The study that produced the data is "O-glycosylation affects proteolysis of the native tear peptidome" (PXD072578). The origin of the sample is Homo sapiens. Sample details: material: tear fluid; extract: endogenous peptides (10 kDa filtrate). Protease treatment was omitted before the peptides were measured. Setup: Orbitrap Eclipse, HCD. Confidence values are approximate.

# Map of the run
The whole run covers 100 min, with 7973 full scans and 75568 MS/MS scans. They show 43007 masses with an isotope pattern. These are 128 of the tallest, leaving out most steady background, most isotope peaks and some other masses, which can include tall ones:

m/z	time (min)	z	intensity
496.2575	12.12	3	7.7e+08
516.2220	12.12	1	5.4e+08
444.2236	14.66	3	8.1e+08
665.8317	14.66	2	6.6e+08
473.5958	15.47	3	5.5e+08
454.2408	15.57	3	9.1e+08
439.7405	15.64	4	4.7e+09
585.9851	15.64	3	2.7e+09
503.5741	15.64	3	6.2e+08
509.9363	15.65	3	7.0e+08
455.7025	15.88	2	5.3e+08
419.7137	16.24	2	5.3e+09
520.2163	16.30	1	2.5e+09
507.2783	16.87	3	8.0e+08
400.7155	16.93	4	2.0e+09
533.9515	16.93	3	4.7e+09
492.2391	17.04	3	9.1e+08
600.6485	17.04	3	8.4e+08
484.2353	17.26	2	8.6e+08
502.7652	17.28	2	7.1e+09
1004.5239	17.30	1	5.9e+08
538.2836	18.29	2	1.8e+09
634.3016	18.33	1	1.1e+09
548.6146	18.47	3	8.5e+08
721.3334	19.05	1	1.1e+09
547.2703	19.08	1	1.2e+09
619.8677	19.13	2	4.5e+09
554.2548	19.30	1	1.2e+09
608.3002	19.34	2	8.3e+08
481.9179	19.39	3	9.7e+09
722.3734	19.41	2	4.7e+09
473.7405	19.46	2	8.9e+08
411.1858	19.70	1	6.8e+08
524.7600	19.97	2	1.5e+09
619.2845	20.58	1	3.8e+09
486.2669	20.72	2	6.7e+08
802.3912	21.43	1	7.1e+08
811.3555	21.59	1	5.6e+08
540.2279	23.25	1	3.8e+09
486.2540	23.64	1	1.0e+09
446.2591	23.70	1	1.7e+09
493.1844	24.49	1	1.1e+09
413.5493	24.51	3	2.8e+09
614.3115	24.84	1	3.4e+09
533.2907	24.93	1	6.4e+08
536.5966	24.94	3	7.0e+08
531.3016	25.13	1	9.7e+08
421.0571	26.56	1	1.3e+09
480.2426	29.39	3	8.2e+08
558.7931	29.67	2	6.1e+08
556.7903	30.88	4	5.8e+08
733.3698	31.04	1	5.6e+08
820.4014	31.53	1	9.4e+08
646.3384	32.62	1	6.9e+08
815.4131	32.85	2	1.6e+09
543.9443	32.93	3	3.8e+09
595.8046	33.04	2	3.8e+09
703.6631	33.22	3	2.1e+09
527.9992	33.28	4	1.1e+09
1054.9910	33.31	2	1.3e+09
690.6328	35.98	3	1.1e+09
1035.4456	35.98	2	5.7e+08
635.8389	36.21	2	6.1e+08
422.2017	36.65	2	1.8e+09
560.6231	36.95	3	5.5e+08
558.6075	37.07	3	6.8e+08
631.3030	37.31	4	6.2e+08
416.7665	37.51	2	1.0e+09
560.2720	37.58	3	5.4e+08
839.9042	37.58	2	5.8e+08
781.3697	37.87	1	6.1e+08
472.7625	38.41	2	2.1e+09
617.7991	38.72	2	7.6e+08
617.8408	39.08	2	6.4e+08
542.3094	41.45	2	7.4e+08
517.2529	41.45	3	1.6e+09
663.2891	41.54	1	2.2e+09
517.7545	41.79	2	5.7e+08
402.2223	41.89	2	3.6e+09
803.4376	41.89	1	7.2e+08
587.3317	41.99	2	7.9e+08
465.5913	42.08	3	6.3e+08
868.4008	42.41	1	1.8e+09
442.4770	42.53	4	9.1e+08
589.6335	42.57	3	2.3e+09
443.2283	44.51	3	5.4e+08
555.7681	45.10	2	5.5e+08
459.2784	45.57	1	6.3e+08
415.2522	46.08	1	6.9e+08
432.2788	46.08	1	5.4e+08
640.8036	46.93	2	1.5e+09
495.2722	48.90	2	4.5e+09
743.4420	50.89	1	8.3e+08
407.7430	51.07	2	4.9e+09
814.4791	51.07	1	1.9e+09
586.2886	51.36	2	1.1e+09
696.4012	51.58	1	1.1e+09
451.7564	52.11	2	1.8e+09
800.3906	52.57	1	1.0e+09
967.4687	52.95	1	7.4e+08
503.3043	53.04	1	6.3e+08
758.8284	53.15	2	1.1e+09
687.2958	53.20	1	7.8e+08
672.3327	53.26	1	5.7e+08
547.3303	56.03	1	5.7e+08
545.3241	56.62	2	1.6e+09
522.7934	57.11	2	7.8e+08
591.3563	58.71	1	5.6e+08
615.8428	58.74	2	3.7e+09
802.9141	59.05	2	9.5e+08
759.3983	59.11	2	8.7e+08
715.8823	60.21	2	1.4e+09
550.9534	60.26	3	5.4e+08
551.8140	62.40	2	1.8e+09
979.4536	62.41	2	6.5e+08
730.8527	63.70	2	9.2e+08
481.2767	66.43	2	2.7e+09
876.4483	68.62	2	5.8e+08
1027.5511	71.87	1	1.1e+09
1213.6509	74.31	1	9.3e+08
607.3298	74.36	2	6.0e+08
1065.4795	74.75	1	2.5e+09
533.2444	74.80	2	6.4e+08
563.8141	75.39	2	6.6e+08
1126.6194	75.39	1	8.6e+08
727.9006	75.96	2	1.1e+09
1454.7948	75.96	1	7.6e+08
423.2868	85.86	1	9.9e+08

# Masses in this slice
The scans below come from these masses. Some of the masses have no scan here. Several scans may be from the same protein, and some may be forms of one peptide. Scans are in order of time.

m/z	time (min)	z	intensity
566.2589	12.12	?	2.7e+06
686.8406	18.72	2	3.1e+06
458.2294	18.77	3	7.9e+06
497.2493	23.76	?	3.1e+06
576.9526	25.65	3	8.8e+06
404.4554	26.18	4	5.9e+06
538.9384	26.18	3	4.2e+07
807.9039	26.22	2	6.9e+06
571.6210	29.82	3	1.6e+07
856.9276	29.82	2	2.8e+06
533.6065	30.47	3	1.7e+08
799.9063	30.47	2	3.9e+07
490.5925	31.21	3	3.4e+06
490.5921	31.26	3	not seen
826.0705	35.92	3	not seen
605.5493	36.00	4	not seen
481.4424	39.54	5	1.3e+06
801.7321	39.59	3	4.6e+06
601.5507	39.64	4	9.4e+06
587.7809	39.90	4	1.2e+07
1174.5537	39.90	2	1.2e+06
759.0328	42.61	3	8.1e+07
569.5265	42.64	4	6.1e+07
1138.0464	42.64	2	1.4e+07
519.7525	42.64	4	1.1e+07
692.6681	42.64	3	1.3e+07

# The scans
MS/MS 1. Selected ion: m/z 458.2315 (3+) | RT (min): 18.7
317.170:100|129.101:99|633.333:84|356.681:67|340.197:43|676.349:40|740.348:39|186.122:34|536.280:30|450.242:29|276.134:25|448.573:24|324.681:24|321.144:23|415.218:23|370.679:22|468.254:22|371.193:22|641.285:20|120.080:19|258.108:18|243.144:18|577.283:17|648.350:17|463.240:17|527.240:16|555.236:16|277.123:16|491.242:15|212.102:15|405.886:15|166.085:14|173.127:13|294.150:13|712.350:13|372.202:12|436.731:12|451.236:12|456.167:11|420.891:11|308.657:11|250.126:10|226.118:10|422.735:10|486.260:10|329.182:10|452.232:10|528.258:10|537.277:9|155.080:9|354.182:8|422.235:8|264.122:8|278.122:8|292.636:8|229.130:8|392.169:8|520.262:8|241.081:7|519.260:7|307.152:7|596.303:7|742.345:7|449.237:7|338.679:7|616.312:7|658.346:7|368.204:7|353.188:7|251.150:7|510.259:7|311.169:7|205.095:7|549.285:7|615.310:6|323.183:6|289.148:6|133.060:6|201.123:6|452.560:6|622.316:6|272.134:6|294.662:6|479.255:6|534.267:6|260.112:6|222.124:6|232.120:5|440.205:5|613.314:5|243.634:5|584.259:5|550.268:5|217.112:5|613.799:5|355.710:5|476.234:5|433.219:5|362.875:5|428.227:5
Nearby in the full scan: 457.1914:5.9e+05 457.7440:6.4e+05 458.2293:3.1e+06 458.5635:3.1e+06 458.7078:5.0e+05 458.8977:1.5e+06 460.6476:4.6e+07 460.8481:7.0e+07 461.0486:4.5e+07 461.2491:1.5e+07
Interpretation: GKGM[Oxidation]HGGVPGGKQF
Reliability: confident, 98%
Marked peaks: 166.09 -> y1; 294.15 -> y2; 422.24 -> y3; 479.26 -> y4; 536.28 -> y5; 633.33 -> y6; 317.17 -> y6(2+); 186.12 -> b2; 243.14 -> b3; 527.24 -> b5; 264.12 -> b5(2+); 584.26 -> b6; 292.64 -> b6(2+); 641.29 -> b7; 321.14 -> b7(2+); 740.35 -> b8; 370.68 -> b8(2+); 476.23 -> b11(2+); 276.13 -> y2-H2O; 277.12 -> y2-NH3; 519.26 -> y5-NH3; 616.31 -> y6-NH3; 308.66 -> y6-NH3(2+); 415.22 -> y9-NH3(2+); 226.12 -> b3-NH3; 463.24 -> b5-CH4SO; 520.26 -> b6-CH4SO; 577.28 -> b7-CH4SO; 676.35 -> b8-CH4SO; 712.35 -> a8; 452.23 -> precursor-H2O(3+); 452.56 -> precursor-NH3(3+); 212.10 -> PGG internal; 311.17 -> GGVP internal; 340.20 -> PGGK internal; 468.25 -> PGGKQ internal; 120.08 -> imm(F)

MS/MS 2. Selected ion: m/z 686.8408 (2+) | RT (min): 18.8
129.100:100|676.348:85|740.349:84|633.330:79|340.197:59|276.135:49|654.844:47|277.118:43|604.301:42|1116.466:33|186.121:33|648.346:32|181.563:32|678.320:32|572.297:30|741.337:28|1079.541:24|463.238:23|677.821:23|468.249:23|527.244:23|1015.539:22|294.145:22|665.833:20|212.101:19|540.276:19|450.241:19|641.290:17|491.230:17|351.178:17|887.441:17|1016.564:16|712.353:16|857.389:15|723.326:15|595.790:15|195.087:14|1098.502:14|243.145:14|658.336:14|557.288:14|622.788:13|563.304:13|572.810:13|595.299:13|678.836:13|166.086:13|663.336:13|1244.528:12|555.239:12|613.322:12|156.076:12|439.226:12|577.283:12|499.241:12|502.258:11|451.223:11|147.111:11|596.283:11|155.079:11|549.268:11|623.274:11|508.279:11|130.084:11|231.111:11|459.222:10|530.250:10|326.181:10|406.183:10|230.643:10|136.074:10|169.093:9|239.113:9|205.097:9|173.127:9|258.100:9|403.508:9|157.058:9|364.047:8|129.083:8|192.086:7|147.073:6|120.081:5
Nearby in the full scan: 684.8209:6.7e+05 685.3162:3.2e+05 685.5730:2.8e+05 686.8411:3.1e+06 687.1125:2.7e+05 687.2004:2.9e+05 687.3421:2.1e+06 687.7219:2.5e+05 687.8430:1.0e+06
The same neutral mass as scan 1, in a different charge state and at about the same time. Recurring here: scan 1's b2, b3, b5, b7, b8, y1, y2 and y6.
Interpretation: GKGM[Oxidation]HGGVPGGKQF
Reliability: confident, 99%
Marked peaks: 166.09 -> y1; 294.15 -> y2; 633.33 -> y6; 658.34 -> y13(2+); 186.12 -> b2; 243.15 -> b3; 527.24 -> b5; 641.29 -> b7; 740.35 -> b8; 1079.54 -> b12; 540.28 -> b12(2+); 604.30 -> b13(2+); 276.14 -> y2-H2O; 277.12 -> y2-NH3; 326.18 -> b4-CH4SO; 463.24 -> b5-CH4SO; 577.28 -> b7-CH4SO; 623.27 -> b7-H2O; 676.35 -> b8-CH4SO; 723.33 -> b8-NH3; 1015.54 -> b12-CH4SO; 595.30 -> b13-H2O(2+); 595.79 -> b13-NH3(2+); 499.24 -> a5; 712.35 -> a8; 654.84 -> precursor-CH4SO(2+); 678.32 -> precursor-NH3(2+); 212.10 -> PGG internal; 340.20 -> PGGK internal; 351.18 -> HGGV internal; 120.08 -> imm(F)

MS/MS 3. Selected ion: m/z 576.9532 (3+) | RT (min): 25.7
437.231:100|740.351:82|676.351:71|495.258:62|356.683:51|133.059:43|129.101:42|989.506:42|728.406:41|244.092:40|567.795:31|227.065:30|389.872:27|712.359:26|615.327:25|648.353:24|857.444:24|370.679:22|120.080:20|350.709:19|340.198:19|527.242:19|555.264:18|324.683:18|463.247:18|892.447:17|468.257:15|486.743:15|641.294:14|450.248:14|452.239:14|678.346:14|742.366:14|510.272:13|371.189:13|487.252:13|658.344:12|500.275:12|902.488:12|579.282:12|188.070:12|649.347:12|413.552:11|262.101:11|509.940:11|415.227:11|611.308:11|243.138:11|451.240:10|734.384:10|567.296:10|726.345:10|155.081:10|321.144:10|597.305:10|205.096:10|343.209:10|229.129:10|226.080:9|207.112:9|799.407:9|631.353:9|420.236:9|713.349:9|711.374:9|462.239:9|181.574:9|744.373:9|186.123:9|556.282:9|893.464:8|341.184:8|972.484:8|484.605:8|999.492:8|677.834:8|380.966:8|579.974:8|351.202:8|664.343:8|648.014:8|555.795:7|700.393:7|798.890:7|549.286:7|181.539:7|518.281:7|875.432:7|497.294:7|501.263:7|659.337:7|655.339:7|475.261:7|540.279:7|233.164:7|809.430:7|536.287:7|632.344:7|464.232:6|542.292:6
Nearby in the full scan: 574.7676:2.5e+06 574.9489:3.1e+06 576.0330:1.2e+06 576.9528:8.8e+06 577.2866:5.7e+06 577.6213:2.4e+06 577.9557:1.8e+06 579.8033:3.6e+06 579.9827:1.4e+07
Against scan 1, the neutral mass is about 356.17 Da heavier. Shared peaks include scan 1's b2, b5, b7, b7(2+), b8 and b8(2+). Shifted by that mass, divided by the ion's charge: that scan's y5 to 892.45 (y8 here), y6 to 989.51 (y9 here), y6(2+) to 495.26 (y9(2+) here).
Interpretation: GKGM[Oxidation]HGGVPGGKQFIEN
Reliability: probable, 95%
Marked peaks: 133.06 -> y1; 262.10 -> y2; 892.45 -> y8; 989.51 -> y9; 495.26 -> y9(2+); 186.12 -> b2; 527.24 -> b5; 641.29 -> b7; 321.14 -> b7(2+); 740.35 -> b8; 370.68 -> b8(2+); 540.28 -> b12(2+); 677.83 -> b14(2+); 734.38 -> b15(2+); 798.89 -> b16(2+); 244.09 -> y2-H2O; 875.43 -> y8-NH3; 972.48 -> y9-NH3; 486.74 -> y9-NH3(2+); 536.29 -> y10-NH3(2+); 676.35 -> b8-CH4SO; 712.36 -> a8; 340.20 -> PGGK internal; 468.26 -> PGGKQ internal; 615.33 -> PGGKQF internal; 120.08 -> imm(F)

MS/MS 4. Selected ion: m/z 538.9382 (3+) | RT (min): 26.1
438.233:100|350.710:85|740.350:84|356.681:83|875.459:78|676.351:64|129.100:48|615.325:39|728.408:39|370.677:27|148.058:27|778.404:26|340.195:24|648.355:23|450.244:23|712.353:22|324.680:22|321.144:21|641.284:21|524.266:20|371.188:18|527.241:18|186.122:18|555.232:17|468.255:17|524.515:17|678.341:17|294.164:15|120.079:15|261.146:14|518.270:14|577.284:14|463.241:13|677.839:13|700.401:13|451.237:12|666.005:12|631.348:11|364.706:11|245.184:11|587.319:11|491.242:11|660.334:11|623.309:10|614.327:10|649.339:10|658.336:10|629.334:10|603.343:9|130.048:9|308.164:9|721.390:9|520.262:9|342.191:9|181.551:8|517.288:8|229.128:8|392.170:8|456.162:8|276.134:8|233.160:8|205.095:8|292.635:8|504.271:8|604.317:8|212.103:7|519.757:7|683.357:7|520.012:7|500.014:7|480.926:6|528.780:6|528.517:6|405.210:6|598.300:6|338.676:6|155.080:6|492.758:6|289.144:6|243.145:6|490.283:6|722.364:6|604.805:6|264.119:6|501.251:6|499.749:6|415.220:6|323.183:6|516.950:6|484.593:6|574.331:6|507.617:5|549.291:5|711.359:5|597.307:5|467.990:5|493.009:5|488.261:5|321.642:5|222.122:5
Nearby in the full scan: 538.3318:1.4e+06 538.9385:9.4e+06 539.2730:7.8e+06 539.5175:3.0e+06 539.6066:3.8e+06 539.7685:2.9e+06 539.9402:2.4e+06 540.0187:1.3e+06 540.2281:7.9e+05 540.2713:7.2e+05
Against scan 3, this peptide measures about 114.05 Da lighter. The peaks in common include scan 3's b2, b5, b7, b7(2+), b8, b8(2+) and b14(2+). Moved by the same mass, divided by the ion's charge: scan 3's y2 to 148.06 (y1 here), y8 to 778.40 (y7 here), y9 to 875.46 (y8 here), y9(2+) to 438.23 (y8(2+) here).
Interpretation: GKGM[Oxidation]HGGVPGGKQFIE
Reliability: confident, 98%
Marked peaks: 148.06 -> y1; 261.15 -> y2; 721.39 -> y6; 778.40 -> y7; 875.46 -> y8; 438.23 -> y8(2+); 186.12 -> b2; 243.15 -> b3; 527.24 -> b5; 264.12 -> b5(2+); 292.64 -> b6(2+); 641.28 -> b7; 321.14 -> b7(2+); 740.35 -> b8; 370.68 -> b8(2+); 677.84 -> b14(2+); 130.05 -> y1-H2O; 518.27 -> y4-H2O; 604.32 -> y12-H2O(2+); 604.81 -> y12-NH3(2+); 463.24 -> b5-CH4SO; 520.26 -> b6-CH4SO; 577.28 -> b7-CH4SO; 676.35 -> b8-CH4SO; 712.35 -> a8; 212.10 -> PGG internal; 340.20 -> PGGK internal; 468.26 -> PGGKQ internal; 615.33 -> PGGKQF internal; 120.08 -> imm(F); 678.34 -> b14(2+) isotope

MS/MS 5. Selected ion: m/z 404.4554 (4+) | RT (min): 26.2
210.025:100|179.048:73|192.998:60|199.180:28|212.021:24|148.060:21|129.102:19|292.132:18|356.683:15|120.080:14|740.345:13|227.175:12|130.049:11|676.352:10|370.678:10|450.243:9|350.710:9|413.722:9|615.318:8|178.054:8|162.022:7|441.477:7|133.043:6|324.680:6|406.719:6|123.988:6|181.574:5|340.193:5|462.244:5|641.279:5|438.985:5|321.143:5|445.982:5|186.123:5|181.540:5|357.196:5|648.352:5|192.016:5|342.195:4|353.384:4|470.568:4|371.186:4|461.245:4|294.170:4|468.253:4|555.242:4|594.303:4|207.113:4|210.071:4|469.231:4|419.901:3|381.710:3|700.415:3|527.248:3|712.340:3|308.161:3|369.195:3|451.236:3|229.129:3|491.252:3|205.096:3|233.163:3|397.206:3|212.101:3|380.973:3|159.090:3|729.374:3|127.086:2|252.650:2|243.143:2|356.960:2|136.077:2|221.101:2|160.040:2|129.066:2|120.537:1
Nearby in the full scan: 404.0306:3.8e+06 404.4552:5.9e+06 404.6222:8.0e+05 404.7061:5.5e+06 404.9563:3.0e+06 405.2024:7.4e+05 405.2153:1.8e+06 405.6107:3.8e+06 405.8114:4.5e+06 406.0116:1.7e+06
Same neutral mass as scan 4, in a different charge state and at about the same time. The peaks in common include scan 4's b2, b3, b7, b7(2+), b8, b8(2+) and y1.
Interpretation: GKGM[Oxidation]HGGVPGGKQFIE
Reliability: probable, 90%
Marked peaks: 148.06 -> y1; 186.12 -> b2; 243.14 -> b3; 641.28 -> b7; 321.14 -> b7(2+); 740.35 -> b8; 370.68 -> b8(2+); 130.05 -> y1-H2O; 676.35 -> b8-CH4SO; 120.08 -> imm(F)

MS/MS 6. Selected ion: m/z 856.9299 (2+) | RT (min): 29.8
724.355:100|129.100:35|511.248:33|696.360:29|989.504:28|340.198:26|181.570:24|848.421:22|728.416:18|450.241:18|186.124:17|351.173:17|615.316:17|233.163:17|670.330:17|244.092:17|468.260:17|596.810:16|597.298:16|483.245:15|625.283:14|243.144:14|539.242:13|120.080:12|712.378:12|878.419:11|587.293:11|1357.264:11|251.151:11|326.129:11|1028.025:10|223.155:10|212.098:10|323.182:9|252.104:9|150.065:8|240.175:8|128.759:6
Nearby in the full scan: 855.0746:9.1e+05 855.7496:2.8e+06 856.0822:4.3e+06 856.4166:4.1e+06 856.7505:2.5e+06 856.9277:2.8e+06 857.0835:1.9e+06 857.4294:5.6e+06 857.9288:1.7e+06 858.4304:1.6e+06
Compared with scan 3, this peptide measures about 15.99 Da lighter. The peaks in common include that scan's b2 and y9. Shifted by that mass: that scan's b5 to 511.25, b8 to 724.36.
Interpretation: GKGMHGGVPGGKQFIEN
Reliability: probable, 90%
Marked peaks: 989.50 -> y9; 670.33 -> y13(2+); 186.12 -> b2; 243.14 -> b3; 511.25 -> b5; 625.28 -> b7; 724.36 -> b8; 878.42 -> b10; 244.09 -> y2-H2O; 587.29 -> b13-H2O(2+); 483.25 -> a5; 696.36 -> a8; 848.42 -> precursor-NH3(2+); 326.13 -> GMH internal; 340.20 -> PGGK internal; 351.17 -> HGGV internal; 120.08 -> imm(F)

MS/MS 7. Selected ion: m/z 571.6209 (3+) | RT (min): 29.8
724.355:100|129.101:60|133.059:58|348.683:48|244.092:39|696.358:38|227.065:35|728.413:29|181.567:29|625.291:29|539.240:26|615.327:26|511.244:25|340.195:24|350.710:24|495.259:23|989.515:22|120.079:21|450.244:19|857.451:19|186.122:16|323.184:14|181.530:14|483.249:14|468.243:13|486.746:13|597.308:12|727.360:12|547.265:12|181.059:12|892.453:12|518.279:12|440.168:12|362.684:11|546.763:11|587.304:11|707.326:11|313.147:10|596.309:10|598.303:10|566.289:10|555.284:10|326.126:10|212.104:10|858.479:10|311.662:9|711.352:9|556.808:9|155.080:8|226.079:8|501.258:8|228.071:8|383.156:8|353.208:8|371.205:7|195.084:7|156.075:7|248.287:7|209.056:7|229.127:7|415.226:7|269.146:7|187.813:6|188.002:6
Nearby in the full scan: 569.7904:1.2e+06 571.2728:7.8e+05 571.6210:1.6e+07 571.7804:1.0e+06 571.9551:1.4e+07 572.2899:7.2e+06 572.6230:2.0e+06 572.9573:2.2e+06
Same neutral mass as scan 6, at another charge and at about the same time. Recurring here: scan 6's b2, b5, b7, b8 and y9.
Interpretation: GKGMHGGVPGGKQFIEN
Reliability: probable, 90%
Marked peaks: 133.06 -> y1; 892.45 -> y8; 989.52 -> y9; 495.26 -> y9(2+); 186.12 -> b2; 511.24 -> b5; 625.29 -> b7; 313.15 -> b7(2+); 724.36 -> b8; 362.68 -> b8(2+); 596.31 -> b13(2+); 244.09 -> y2-H2O; 486.75 -> y9-NH3(2+); 727.36 -> y14-NH3(2+); 707.33 -> b8-NH3; 587.30 -> b13-H2O(2+); 483.25 -> a5; 696.36 -> a8; 212.10 -> PGG internal; 326.13 -> GMH internal; 371.21 -> GGKQ internal; 615.33 -> PGGKQF internal; 120.08 -> imm(F)

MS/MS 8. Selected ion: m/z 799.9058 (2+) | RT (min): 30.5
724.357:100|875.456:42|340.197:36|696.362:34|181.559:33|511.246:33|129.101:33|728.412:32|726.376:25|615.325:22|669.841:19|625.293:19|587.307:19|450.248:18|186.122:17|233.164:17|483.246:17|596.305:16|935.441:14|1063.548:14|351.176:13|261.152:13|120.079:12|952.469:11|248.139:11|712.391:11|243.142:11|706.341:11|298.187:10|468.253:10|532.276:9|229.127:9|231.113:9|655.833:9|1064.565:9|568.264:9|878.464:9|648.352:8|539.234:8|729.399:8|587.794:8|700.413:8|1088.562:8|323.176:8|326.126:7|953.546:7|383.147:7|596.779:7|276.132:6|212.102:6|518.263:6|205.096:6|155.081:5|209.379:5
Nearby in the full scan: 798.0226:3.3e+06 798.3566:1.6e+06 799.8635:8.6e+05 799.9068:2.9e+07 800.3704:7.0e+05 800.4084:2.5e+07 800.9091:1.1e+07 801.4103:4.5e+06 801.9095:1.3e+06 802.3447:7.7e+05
Relative to scan 5, this peptide measures about 16.00 Da lighter. Shared peaks include scan 5's b2 and b3. Shifted by that mass: that scan's b7 to 625.29, b8 to 724.36.
Interpretation: GKGMHGGVPGGKQFIE
Reliability: confident, 99%
Marked peaks: 875.46 -> y8; 1088.56 -> y11; 186.12 -> b2; 243.14 -> b3; 511.25 -> b5; 568.26 -> b6; 625.29 -> b7; 724.36 -> b8; 935.44 -> b11; 1063.55 -> b12; 532.28 -> b12(2+); 596.31 -> b13(2+); 669.84 -> b14(2+); 726.38 -> b15(2+); 518.26 -> y4-H2O; 706.34 -> b8-H2O; 587.31 -> b13-H2O(2+); 587.79 -> b13-NH3(2+); 483.25 -> a5; 696.36 -> a8; 155.08 -> PG internal; 212.10 -> PGG internal; 248.14 -> QF-CO internal; 276.13 -> QF internal; 326.13 -> GMH internal; 340.20 -> PGGK internal; 351.18 -> HGGV internal; 383.15 -> GMHG internal; 468.25 -> PGGKQ internal; 615.33 -> PGGKQF internal; 120.08 -> imm(F)

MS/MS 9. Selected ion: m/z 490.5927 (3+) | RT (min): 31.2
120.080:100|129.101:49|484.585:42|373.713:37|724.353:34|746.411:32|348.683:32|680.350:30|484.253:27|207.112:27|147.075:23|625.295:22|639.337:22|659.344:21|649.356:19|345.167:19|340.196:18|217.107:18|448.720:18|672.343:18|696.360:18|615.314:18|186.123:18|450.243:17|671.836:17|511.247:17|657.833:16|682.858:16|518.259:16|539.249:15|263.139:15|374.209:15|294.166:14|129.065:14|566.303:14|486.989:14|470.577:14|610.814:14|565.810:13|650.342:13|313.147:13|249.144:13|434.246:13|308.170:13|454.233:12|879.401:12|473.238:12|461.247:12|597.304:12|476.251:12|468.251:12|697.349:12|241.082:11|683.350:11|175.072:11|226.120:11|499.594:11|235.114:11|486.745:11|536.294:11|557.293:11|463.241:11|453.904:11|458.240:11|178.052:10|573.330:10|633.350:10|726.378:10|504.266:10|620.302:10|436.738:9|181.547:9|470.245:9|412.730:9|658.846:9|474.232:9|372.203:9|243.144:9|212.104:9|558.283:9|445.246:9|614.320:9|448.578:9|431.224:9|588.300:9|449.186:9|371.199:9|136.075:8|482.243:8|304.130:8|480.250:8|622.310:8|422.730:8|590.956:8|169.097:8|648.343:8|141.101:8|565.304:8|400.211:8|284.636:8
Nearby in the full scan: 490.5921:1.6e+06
Compared with scan 8, the neutral mass is about 129.04 Da lighter. Recurring here: scan 8's b2, b3, b5, b7 and b8. Shifted by that mass: scan 8's y8 to 746.41 (y7 here).
Interpretation: GKGMHGGVPGGKQFI
Reliability: confident, 99%
Marked peaks: 649.36 -> y6; 746.41 -> y7; 373.71 -> y7(2+); 614.32 -> y12(2+); 186.12 -> b2; 243.14 -> b3; 511.25 -> b5; 284.64 -> b6(2+); 625.30 -> b7; 313.15 -> b7(2+); 724.35 -> b8; 169.10 -> b2-NH3; 226.12 -> b3-NH3; 696.36 -> a8; 484.59 -> precursor-H2O(3+); 212.10 -> PGG internal; 340.20 -> PGGK internal; 461.25 -> GKQF internal; 120.08 -> imm(F)

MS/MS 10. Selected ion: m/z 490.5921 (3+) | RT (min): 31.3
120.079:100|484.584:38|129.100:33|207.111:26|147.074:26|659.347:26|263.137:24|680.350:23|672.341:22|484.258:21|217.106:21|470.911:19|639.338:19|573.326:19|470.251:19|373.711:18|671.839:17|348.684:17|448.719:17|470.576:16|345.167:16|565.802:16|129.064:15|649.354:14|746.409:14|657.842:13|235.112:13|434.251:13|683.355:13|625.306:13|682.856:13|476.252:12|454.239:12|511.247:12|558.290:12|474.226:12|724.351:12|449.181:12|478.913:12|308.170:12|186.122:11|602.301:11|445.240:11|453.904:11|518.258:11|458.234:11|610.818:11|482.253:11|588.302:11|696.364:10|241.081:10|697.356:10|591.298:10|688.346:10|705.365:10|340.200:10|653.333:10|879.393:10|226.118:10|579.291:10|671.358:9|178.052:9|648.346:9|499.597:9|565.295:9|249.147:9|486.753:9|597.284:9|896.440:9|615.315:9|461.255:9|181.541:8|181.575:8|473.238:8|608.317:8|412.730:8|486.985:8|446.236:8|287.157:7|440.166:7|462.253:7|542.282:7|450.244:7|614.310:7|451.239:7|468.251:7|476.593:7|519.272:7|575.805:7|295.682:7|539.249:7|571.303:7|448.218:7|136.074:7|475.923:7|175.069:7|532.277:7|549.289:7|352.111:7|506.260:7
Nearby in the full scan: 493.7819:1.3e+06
Same precursor as scan 9 and at about the same time. Recurring here: scan 9's b2, b5, b8, y6, y7, y7(2+) and y12(2+).
Interpretation: GKGMHGGVPGGKQFI
Reliability: probable, 90%
Marked peaks: 649.35 -> y6; 746.41 -> y7; 373.71 -> y7(2+); 614.31 -> y12(2+); 186.12 -> b2; 511.25 -> b5; 724.35 -> b8; 532.28 -> b12(2+); 226.12 -> b3-NH3; 484.58 -> precursor-H2O(3+); 120.08 -> imm(F)

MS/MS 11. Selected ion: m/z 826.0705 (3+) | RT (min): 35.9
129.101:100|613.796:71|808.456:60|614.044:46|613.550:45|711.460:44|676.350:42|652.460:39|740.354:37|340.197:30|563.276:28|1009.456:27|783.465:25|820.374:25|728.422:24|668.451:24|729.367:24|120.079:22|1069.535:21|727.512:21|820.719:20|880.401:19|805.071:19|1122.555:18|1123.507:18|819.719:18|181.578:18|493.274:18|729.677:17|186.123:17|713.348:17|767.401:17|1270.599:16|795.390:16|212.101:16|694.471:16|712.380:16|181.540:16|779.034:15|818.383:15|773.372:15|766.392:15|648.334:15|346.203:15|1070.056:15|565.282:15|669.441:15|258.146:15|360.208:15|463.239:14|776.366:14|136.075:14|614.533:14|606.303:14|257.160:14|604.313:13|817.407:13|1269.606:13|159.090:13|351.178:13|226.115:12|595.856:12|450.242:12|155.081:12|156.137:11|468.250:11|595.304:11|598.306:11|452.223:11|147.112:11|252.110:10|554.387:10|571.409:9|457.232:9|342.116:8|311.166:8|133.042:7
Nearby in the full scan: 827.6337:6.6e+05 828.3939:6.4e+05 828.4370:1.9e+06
Relative to scan 3, the neutral mass is about 747.35 Da heavier. The peaks in common include that scan's b2 and b8. Moved by the same mass: that scan's y1 to 880.40 (y8 here), y2 to 1009.46 (y9 here).
Interpretation: GKGM[Oxidation]HGGVPGGKQFIENGSEFAQK
Reliability: probable, 90%
Marked peaks: 147.11 -> y1; 346.20 -> y3; 493.27 -> y4; 880.40 -> y8; 1009.46 -> y9; 1122.56 -> y10; 1269.61 -> y11; 186.12 -> b2; 740.35 -> b8; 604.31 -> b13(2+); 129.10 -> y1-H2O; 257.16 -> y2-H2O; 258.15 -> y2-NH3; 226.12 -> b3-NH3; 463.24 -> b5-CH4SO; 676.35 -> b8-CH4SO; 820.37 -> b9-NH3; 595.30 -> b13-H2O(2+); 120.08 -> imm(F); 1270.60 -> y11 isotope

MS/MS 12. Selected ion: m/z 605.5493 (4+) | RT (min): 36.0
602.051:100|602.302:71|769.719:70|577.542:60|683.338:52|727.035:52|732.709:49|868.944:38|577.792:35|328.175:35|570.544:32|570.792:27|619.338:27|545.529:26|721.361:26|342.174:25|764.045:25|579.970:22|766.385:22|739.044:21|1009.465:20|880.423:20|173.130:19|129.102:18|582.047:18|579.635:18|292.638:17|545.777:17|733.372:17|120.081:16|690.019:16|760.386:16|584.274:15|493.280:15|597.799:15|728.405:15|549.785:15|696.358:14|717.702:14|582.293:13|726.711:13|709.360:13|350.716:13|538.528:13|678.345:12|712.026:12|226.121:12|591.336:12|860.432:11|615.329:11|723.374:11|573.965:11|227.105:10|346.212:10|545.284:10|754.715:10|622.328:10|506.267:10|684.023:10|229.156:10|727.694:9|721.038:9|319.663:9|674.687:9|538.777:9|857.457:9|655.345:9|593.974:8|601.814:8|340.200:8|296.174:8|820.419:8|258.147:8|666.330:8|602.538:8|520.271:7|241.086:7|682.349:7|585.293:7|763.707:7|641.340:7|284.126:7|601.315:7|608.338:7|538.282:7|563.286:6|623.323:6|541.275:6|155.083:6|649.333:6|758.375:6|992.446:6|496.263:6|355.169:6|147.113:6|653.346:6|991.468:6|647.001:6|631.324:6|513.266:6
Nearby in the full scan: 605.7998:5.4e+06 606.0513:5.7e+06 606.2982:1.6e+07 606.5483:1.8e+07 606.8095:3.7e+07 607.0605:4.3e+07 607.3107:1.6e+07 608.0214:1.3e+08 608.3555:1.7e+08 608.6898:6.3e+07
Relative to scan 11, the neutral mass is about 57.02 Da lighter. The peaks in common include scan 11's y1, y3, y4 and y9. Moved by the same mass: scan 11's b8 to 683.34 (b7 here).
Interpretation: KGM[Oxidation]HGGVPGGKQFIENGSEFAQK
Reliability: confident, 98%
Marked peaks: 147.11 -> y1; 346.21 -> y3; 493.28 -> y4; 622.33 -> y5; 709.36 -> y6; 766.39 -> y7; 880.42 -> y8; 1009.47 -> y9; 820.42 -> y15(2+); 868.94 -> y16(2+); 579.64 -> y16(3+); 696.36 -> y20(3+); 584.27 -> b6; 292.64 -> b6(2+); 683.34 -> b7; 342.17 -> b7(2+); 649.33 -> b13(2+); 758.38 -> b22(3+); 129.10 -> y1-H2O; 258.15 -> y2-NH3; 991.47 -> y9-H2O; 992.45 -> y9-NH3; 860.43 -> y16-NH3(2+); 227.11 -> b4-NH3(2+); 520.27 -> b6-CH4SO; 284.13 -> b6-NH3(2+); 619.34 -> b7-CH4SO; 655.35 -> a7; 340.20 -> PGGK internal; 615.33 -> PGGKQF internal; 120.08 -> imm(F); 579.97 -> y16(3+) isotope

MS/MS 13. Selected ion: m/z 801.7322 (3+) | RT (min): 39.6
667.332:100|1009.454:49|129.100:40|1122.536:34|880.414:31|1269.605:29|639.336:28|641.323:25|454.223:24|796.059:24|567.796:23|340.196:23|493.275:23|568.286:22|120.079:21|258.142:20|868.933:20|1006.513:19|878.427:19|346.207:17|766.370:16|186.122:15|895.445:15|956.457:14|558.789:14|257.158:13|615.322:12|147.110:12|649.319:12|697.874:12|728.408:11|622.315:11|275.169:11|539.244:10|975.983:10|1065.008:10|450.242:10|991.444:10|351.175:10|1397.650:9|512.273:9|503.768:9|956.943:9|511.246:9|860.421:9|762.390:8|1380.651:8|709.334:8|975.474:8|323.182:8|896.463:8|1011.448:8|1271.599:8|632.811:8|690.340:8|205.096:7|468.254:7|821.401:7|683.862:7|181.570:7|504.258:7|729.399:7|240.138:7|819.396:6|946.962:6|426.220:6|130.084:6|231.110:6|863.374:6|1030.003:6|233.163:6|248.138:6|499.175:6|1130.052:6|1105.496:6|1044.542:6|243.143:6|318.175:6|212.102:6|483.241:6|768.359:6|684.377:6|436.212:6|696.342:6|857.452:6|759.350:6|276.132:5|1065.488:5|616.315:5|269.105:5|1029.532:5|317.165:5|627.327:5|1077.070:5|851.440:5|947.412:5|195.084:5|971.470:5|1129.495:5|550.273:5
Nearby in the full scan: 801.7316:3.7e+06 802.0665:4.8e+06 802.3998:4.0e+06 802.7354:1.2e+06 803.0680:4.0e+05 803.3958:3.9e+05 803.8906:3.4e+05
Against scan 12, the neutral mass is about 15.99 Da lighter. Shared peaks include that scan's y3, y4, y5, y7, y8, y9, y16(2+) and y20(3+). Moved by the same mass, divided by the ion's charge: scan 12's b7 to 667.33, b13(2+) to 641.32.
Interpretation: KGMHGGVPGGKQFIENGSEFAQK
Reliability: confident, 99%
Marked peaks: 147.11 -> y1; 275.17 -> y2; 346.21 -> y3; 493.28 -> y4; 622.32 -> y5; 766.37 -> y7; 880.41 -> y8; 1009.45 -> y9; 1122.54 -> y10; 1269.61 -> y11; 1397.65 -> y12; 868.93 -> y16(2+); 946.96 -> y18(2+); 975.47 -> y19(2+); 696.34 -> y20(3+); 186.12 -> b2; 317.17 -> b3; 454.22 -> b4; 511.25 -> b5; 667.33 -> b7; 821.40 -> b9; 878.43 -> b10; 1006.51 -> b11; 503.77 -> b11(2+); 567.80 -> b12(2+); 641.32 -> b13(2+); 697.87 -> b14(2+); 762.39 -> b15(2+); 1065.01 -> b21(2+); 129.10 -> y1-H2O; 130.08 -> y1-NH3; 257.16 -> y2-H2O; 258.14 -> y2-NH3; 863.37 -> y8-NH3; 991.44 -> y9-H2O; 1105.50 -> y10-NH3; 1380.65 -> y12-NH3; 690.34 -> y12-H2O(2+); 436.21 -> b4-H2O; 649.32 -> b7-H2O; 860.42 -> b10-H2O; 558.79 -> b12-H2O(2+); 632.81 -> b13-NH3(2+); 639.34 -> a7; 796.06 -> precursor-NH3(3+); 212.10 -> PGG internal; 243.14 -> GGK internal; 248.14 -> QF-CO internal; 269.11 -> MH internal; 276.13 -> QF internal; 340.20 -> PGGK internal; 351.18 -> HGGV internal; 468.25 -> PGGKQ internal; 615.32 -> PGGKQF internal; 120.08 -> imm(F); 975.98 -> y19(2+) isotope

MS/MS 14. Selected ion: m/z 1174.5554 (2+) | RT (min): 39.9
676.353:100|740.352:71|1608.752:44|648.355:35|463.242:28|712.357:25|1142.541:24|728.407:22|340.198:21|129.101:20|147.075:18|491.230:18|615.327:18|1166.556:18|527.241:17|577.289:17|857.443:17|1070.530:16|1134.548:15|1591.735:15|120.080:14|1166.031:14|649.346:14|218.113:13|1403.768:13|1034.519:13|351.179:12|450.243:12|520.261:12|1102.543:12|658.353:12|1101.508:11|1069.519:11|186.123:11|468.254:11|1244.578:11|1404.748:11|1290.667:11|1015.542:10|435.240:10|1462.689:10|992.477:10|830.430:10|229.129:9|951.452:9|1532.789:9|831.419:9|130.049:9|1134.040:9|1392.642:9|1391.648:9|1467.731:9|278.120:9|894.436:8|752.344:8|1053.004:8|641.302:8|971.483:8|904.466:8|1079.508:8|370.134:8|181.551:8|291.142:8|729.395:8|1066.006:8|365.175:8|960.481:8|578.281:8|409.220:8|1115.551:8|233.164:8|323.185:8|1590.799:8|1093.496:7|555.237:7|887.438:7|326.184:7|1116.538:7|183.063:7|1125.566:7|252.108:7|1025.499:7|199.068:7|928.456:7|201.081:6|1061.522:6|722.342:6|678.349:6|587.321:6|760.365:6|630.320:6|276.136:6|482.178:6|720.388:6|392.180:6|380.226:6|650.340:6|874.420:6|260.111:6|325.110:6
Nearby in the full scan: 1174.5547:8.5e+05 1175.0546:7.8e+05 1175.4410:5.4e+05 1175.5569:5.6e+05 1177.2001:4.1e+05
Relative to scan 11, this peptide measures about 128.09 Da lighter. The peaks in common include that scan's b2 and b8. Shifted by that mass: scan 11's y3 to 218.11 (y2 here), y4 to 365.18 (y3 here).
Interpretation: GKGM[Oxidation]HGGVPGGKQFIENGSEFAQ
Reliability: probable, 90%
Marked peaks: 147.08 -> y1; 218.11 -> y2; 365.18 -> y3; 1608.75 -> y15; 186.12 -> b2; 527.24 -> b5; 740.35 -> b8; 894.44 -> b10; 951.45 -> b11; 1467.73 -> b15; 992.48 -> b20(2+); 1066.01 -> b21(2+); 1101.51 -> b22(2+); 130.05 -> y1-NH3; 1591.74 -> y15-NH3; 874.42 -> y17-NH3(2+); 326.18 -> b4-CH4SO; 463.24 -> b5-CH4SO; 520.26 -> b6-CH4SO; 676.35 -> b8-CH4SO; 722.34 -> b8-H2O; 830.43 -> b10-CH4SO; 1015.54 -> b12-CH4SO; 1061.52 -> b12-H2O; 1290.67 -> b14-CH4SO; 1532.79 -> b16-CH4SO; 712.36 -> a8; 1166.03 -> precursor-NH3(2+); 252.11 -> HGG internal; 340.20 -> PGGK internal; 351.18 -> HGGV internal; 468.25 -> PGGKQ internal; 615.33 -> PGGKQF internal; 120.08 -> imm(F)

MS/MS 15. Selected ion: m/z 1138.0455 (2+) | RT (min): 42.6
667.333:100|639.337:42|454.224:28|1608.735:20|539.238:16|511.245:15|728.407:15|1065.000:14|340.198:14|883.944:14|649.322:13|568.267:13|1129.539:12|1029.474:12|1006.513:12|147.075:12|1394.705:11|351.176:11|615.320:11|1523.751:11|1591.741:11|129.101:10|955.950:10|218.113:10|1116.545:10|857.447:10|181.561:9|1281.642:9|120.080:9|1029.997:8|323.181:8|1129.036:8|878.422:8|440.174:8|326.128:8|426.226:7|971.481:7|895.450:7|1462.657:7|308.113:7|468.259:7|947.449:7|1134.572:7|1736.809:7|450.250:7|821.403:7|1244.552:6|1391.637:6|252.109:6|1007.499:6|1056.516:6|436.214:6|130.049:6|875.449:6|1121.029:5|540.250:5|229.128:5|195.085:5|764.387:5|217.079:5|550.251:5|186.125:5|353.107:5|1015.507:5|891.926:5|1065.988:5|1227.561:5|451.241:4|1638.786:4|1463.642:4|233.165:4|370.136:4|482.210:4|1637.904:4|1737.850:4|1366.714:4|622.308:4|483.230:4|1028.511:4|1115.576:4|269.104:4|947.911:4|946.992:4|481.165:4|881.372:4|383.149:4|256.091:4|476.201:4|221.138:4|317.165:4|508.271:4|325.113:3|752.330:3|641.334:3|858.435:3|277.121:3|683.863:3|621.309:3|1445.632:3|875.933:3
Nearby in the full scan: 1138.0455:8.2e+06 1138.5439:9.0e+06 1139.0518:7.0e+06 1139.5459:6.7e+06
Against scan 13, the neutral mass is about 128.10 Da lighter. Recurring here: that scan's b4, b5, b7, b9, b10, b11, b13(2+) and b21(2+). Moved by the same mass: that scan's y2 to 147.08 (y1 here), y3 to 218.11 (y2 here), y8 to 752.33 (y7 here), y9 to 881.37 (y8 here).
Interpretation: KGMHGGVPGGKQFIENGSEFAQ
Reliability: confident, 99%
Marked peaks: 147.08 -> y1; 218.11 -> y2; 752.33 -> y7; 881.37 -> y8; 1608.74 -> y15; 186.13 -> b2; 317.17 -> b3; 454.22 -> b4; 511.25 -> b5; 568.27 -> b6; 667.33 -> b7; 764.39 -> b8; 821.40 -> b9; 878.42 -> b10; 1006.51 -> b11; 1134.57 -> b12; 1281.64 -> b13; 641.33 -> b13(2+); 1523.75 -> b15; 955.95 -> b19(2+); 1065.00 -> b21(2+); 130.05 -> y1-NH3; 1591.74 -> y15-NH3; 436.21 -> b4-H2O; 550.25 -> b6-H2O; 649.32 -> b7-H2O; 947.45 -> b19-NH3(2+); 1056.52 -> b21-NH3(2+); 426.23 -> a4; 639.34 -> a7; 1129.04 -> precursor-H2O(2+); 1129.54 -> precursor-NH3(2+); 195.09 -> HG internal; 252.11 -> HGG internal; 269.10 -> MH internal; 326.13 -> GMH internal; 340.20 -> PGGK internal; 351.18 -> HGGV internal; 383.15 -> GMHG internal; 615.32 -> PGGKQF internal; 120.08 -> imm(F)

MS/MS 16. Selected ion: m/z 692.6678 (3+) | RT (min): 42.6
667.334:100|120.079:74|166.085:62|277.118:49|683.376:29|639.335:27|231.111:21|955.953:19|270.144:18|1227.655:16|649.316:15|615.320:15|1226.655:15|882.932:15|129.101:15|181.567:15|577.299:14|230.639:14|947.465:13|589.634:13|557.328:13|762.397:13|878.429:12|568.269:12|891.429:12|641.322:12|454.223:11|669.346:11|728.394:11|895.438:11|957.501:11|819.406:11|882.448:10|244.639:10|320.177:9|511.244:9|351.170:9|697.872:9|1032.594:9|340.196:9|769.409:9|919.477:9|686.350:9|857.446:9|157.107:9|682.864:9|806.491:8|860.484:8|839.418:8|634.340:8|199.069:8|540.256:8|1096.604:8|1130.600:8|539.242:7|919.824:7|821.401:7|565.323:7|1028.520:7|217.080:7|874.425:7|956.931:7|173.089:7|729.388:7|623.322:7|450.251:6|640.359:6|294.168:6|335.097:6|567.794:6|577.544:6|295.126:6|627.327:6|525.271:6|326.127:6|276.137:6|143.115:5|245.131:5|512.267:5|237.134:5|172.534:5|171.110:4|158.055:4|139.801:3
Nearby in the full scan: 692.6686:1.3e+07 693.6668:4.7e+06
Against scan 15, the neutral mass is about 199.09 Da lighter. Recurring here: that scan's b4, b5, b6, b7, b9, b10, b13(2+) and b19(2+).
Interpretation: KGMHGGVPGGKQFIENGSEF
Reliability: confident, 99%
Marked peaks: 166.09 -> y1; 295.13 -> y2; 454.22 -> b4; 511.24 -> b5; 568.27 -> b6; 667.33 -> b7; 821.40 -> b9; 878.43 -> b10; 567.79 -> b12(2+); 641.32 -> b13(2+); 697.87 -> b14(2+); 762.40 -> b15(2+); 819.41 -> b16(2+); 891.43 -> b18(2+); 955.95 -> b19(2+); 277.12 -> y2-H2O; 649.32 -> b7-H2O; 839.42 -> b17-NH3(2+); 882.45 -> b18-H2O(2+); 882.93 -> b18-NH3(2+); 947.47 -> b19-NH3(2+); 639.34 -> a7; 199.07 -> SE-H2O internal; 217.08 -> SE internal; 326.13 -> GMH internal; 340.20 -> PGGK internal; 615.32 -> PGGKQF internal; 120.08 -> imm(F)

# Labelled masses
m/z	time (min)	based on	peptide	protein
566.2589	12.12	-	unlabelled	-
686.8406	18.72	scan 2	GKGM[Oxidation]HGGVPGGKQF	LACRT
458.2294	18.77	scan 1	GKGM[Oxidation]HGGVPGGKQF	LACRT
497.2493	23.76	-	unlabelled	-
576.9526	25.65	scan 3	GKGM[Oxidation]HGGVPGGKQFIEN	LACRT
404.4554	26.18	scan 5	GKGM[Oxidation]HGGVPGGKQFIE	LACRT
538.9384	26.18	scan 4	GKGM[Oxidation]HGGVPGGKQFIE	LACRT
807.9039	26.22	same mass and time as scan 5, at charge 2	GKGM[Oxidation]HGGVPGGKQFIE	LACRT
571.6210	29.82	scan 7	GKGMHGGVPGGKQFIEN	LACRT
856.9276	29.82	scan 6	GKGMHGGVPGGKQFIEN	LACRT
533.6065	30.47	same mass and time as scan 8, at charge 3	GKGMHGGVPGGKQFIE	LACRT
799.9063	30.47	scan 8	GKGMHGGVPGGKQFIE	LACRT
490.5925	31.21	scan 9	GKGMHGGVPGGKQFI	LACRT
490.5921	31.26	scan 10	GKGMHGGVPGGKQFI	LACRT
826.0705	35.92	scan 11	GKGM[Oxidation]HGGVPGGKQFIENGSEFAQK	LACRT
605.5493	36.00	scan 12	KGM[Oxidation]HGGVPGGKQFIENGSEFAQK	LACRT
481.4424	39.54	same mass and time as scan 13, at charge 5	KGMHGGVPGGKQFIENGSEFAQK	LACRT
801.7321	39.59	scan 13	KGMHGGVPGGKQFIENGSEFAQK	LACRT
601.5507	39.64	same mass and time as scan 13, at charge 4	KGMHGGVPGGKQFIENGSEFAQK	LACRT
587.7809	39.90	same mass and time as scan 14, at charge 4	GKGM[Oxidation]HGGVPGGKQFIENGSEFAQ	LACRT
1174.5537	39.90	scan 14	GKGM[Oxidation]HGGVPGGKQFIENGSEFAQ	LACRT
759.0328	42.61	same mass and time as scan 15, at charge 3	KGMHGGVPGGKQFIENGSEFAQ	LACRT
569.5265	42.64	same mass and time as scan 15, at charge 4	KGMHGGVPGGKQFIENGSEFAQ	LACRT
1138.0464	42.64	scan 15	KGMHGGVPGGKQFIENGSEFAQ	LACRT
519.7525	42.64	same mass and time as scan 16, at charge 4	KGMHGGVPGGKQFIENGSEF	LACRT
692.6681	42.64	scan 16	KGMHGGVPGGKQFIENGSEF	LACRT

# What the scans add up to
- Scans 1, 2, 3, 4, 5, 6, 7, 8, 9, 10, 11, 12, 13, 14, 15 and 16: 9 peptides of Extracellular glycoprotein lacritin (LACRT, Q9GZZ8). These scans cover residues 103-126 of its 138 residues.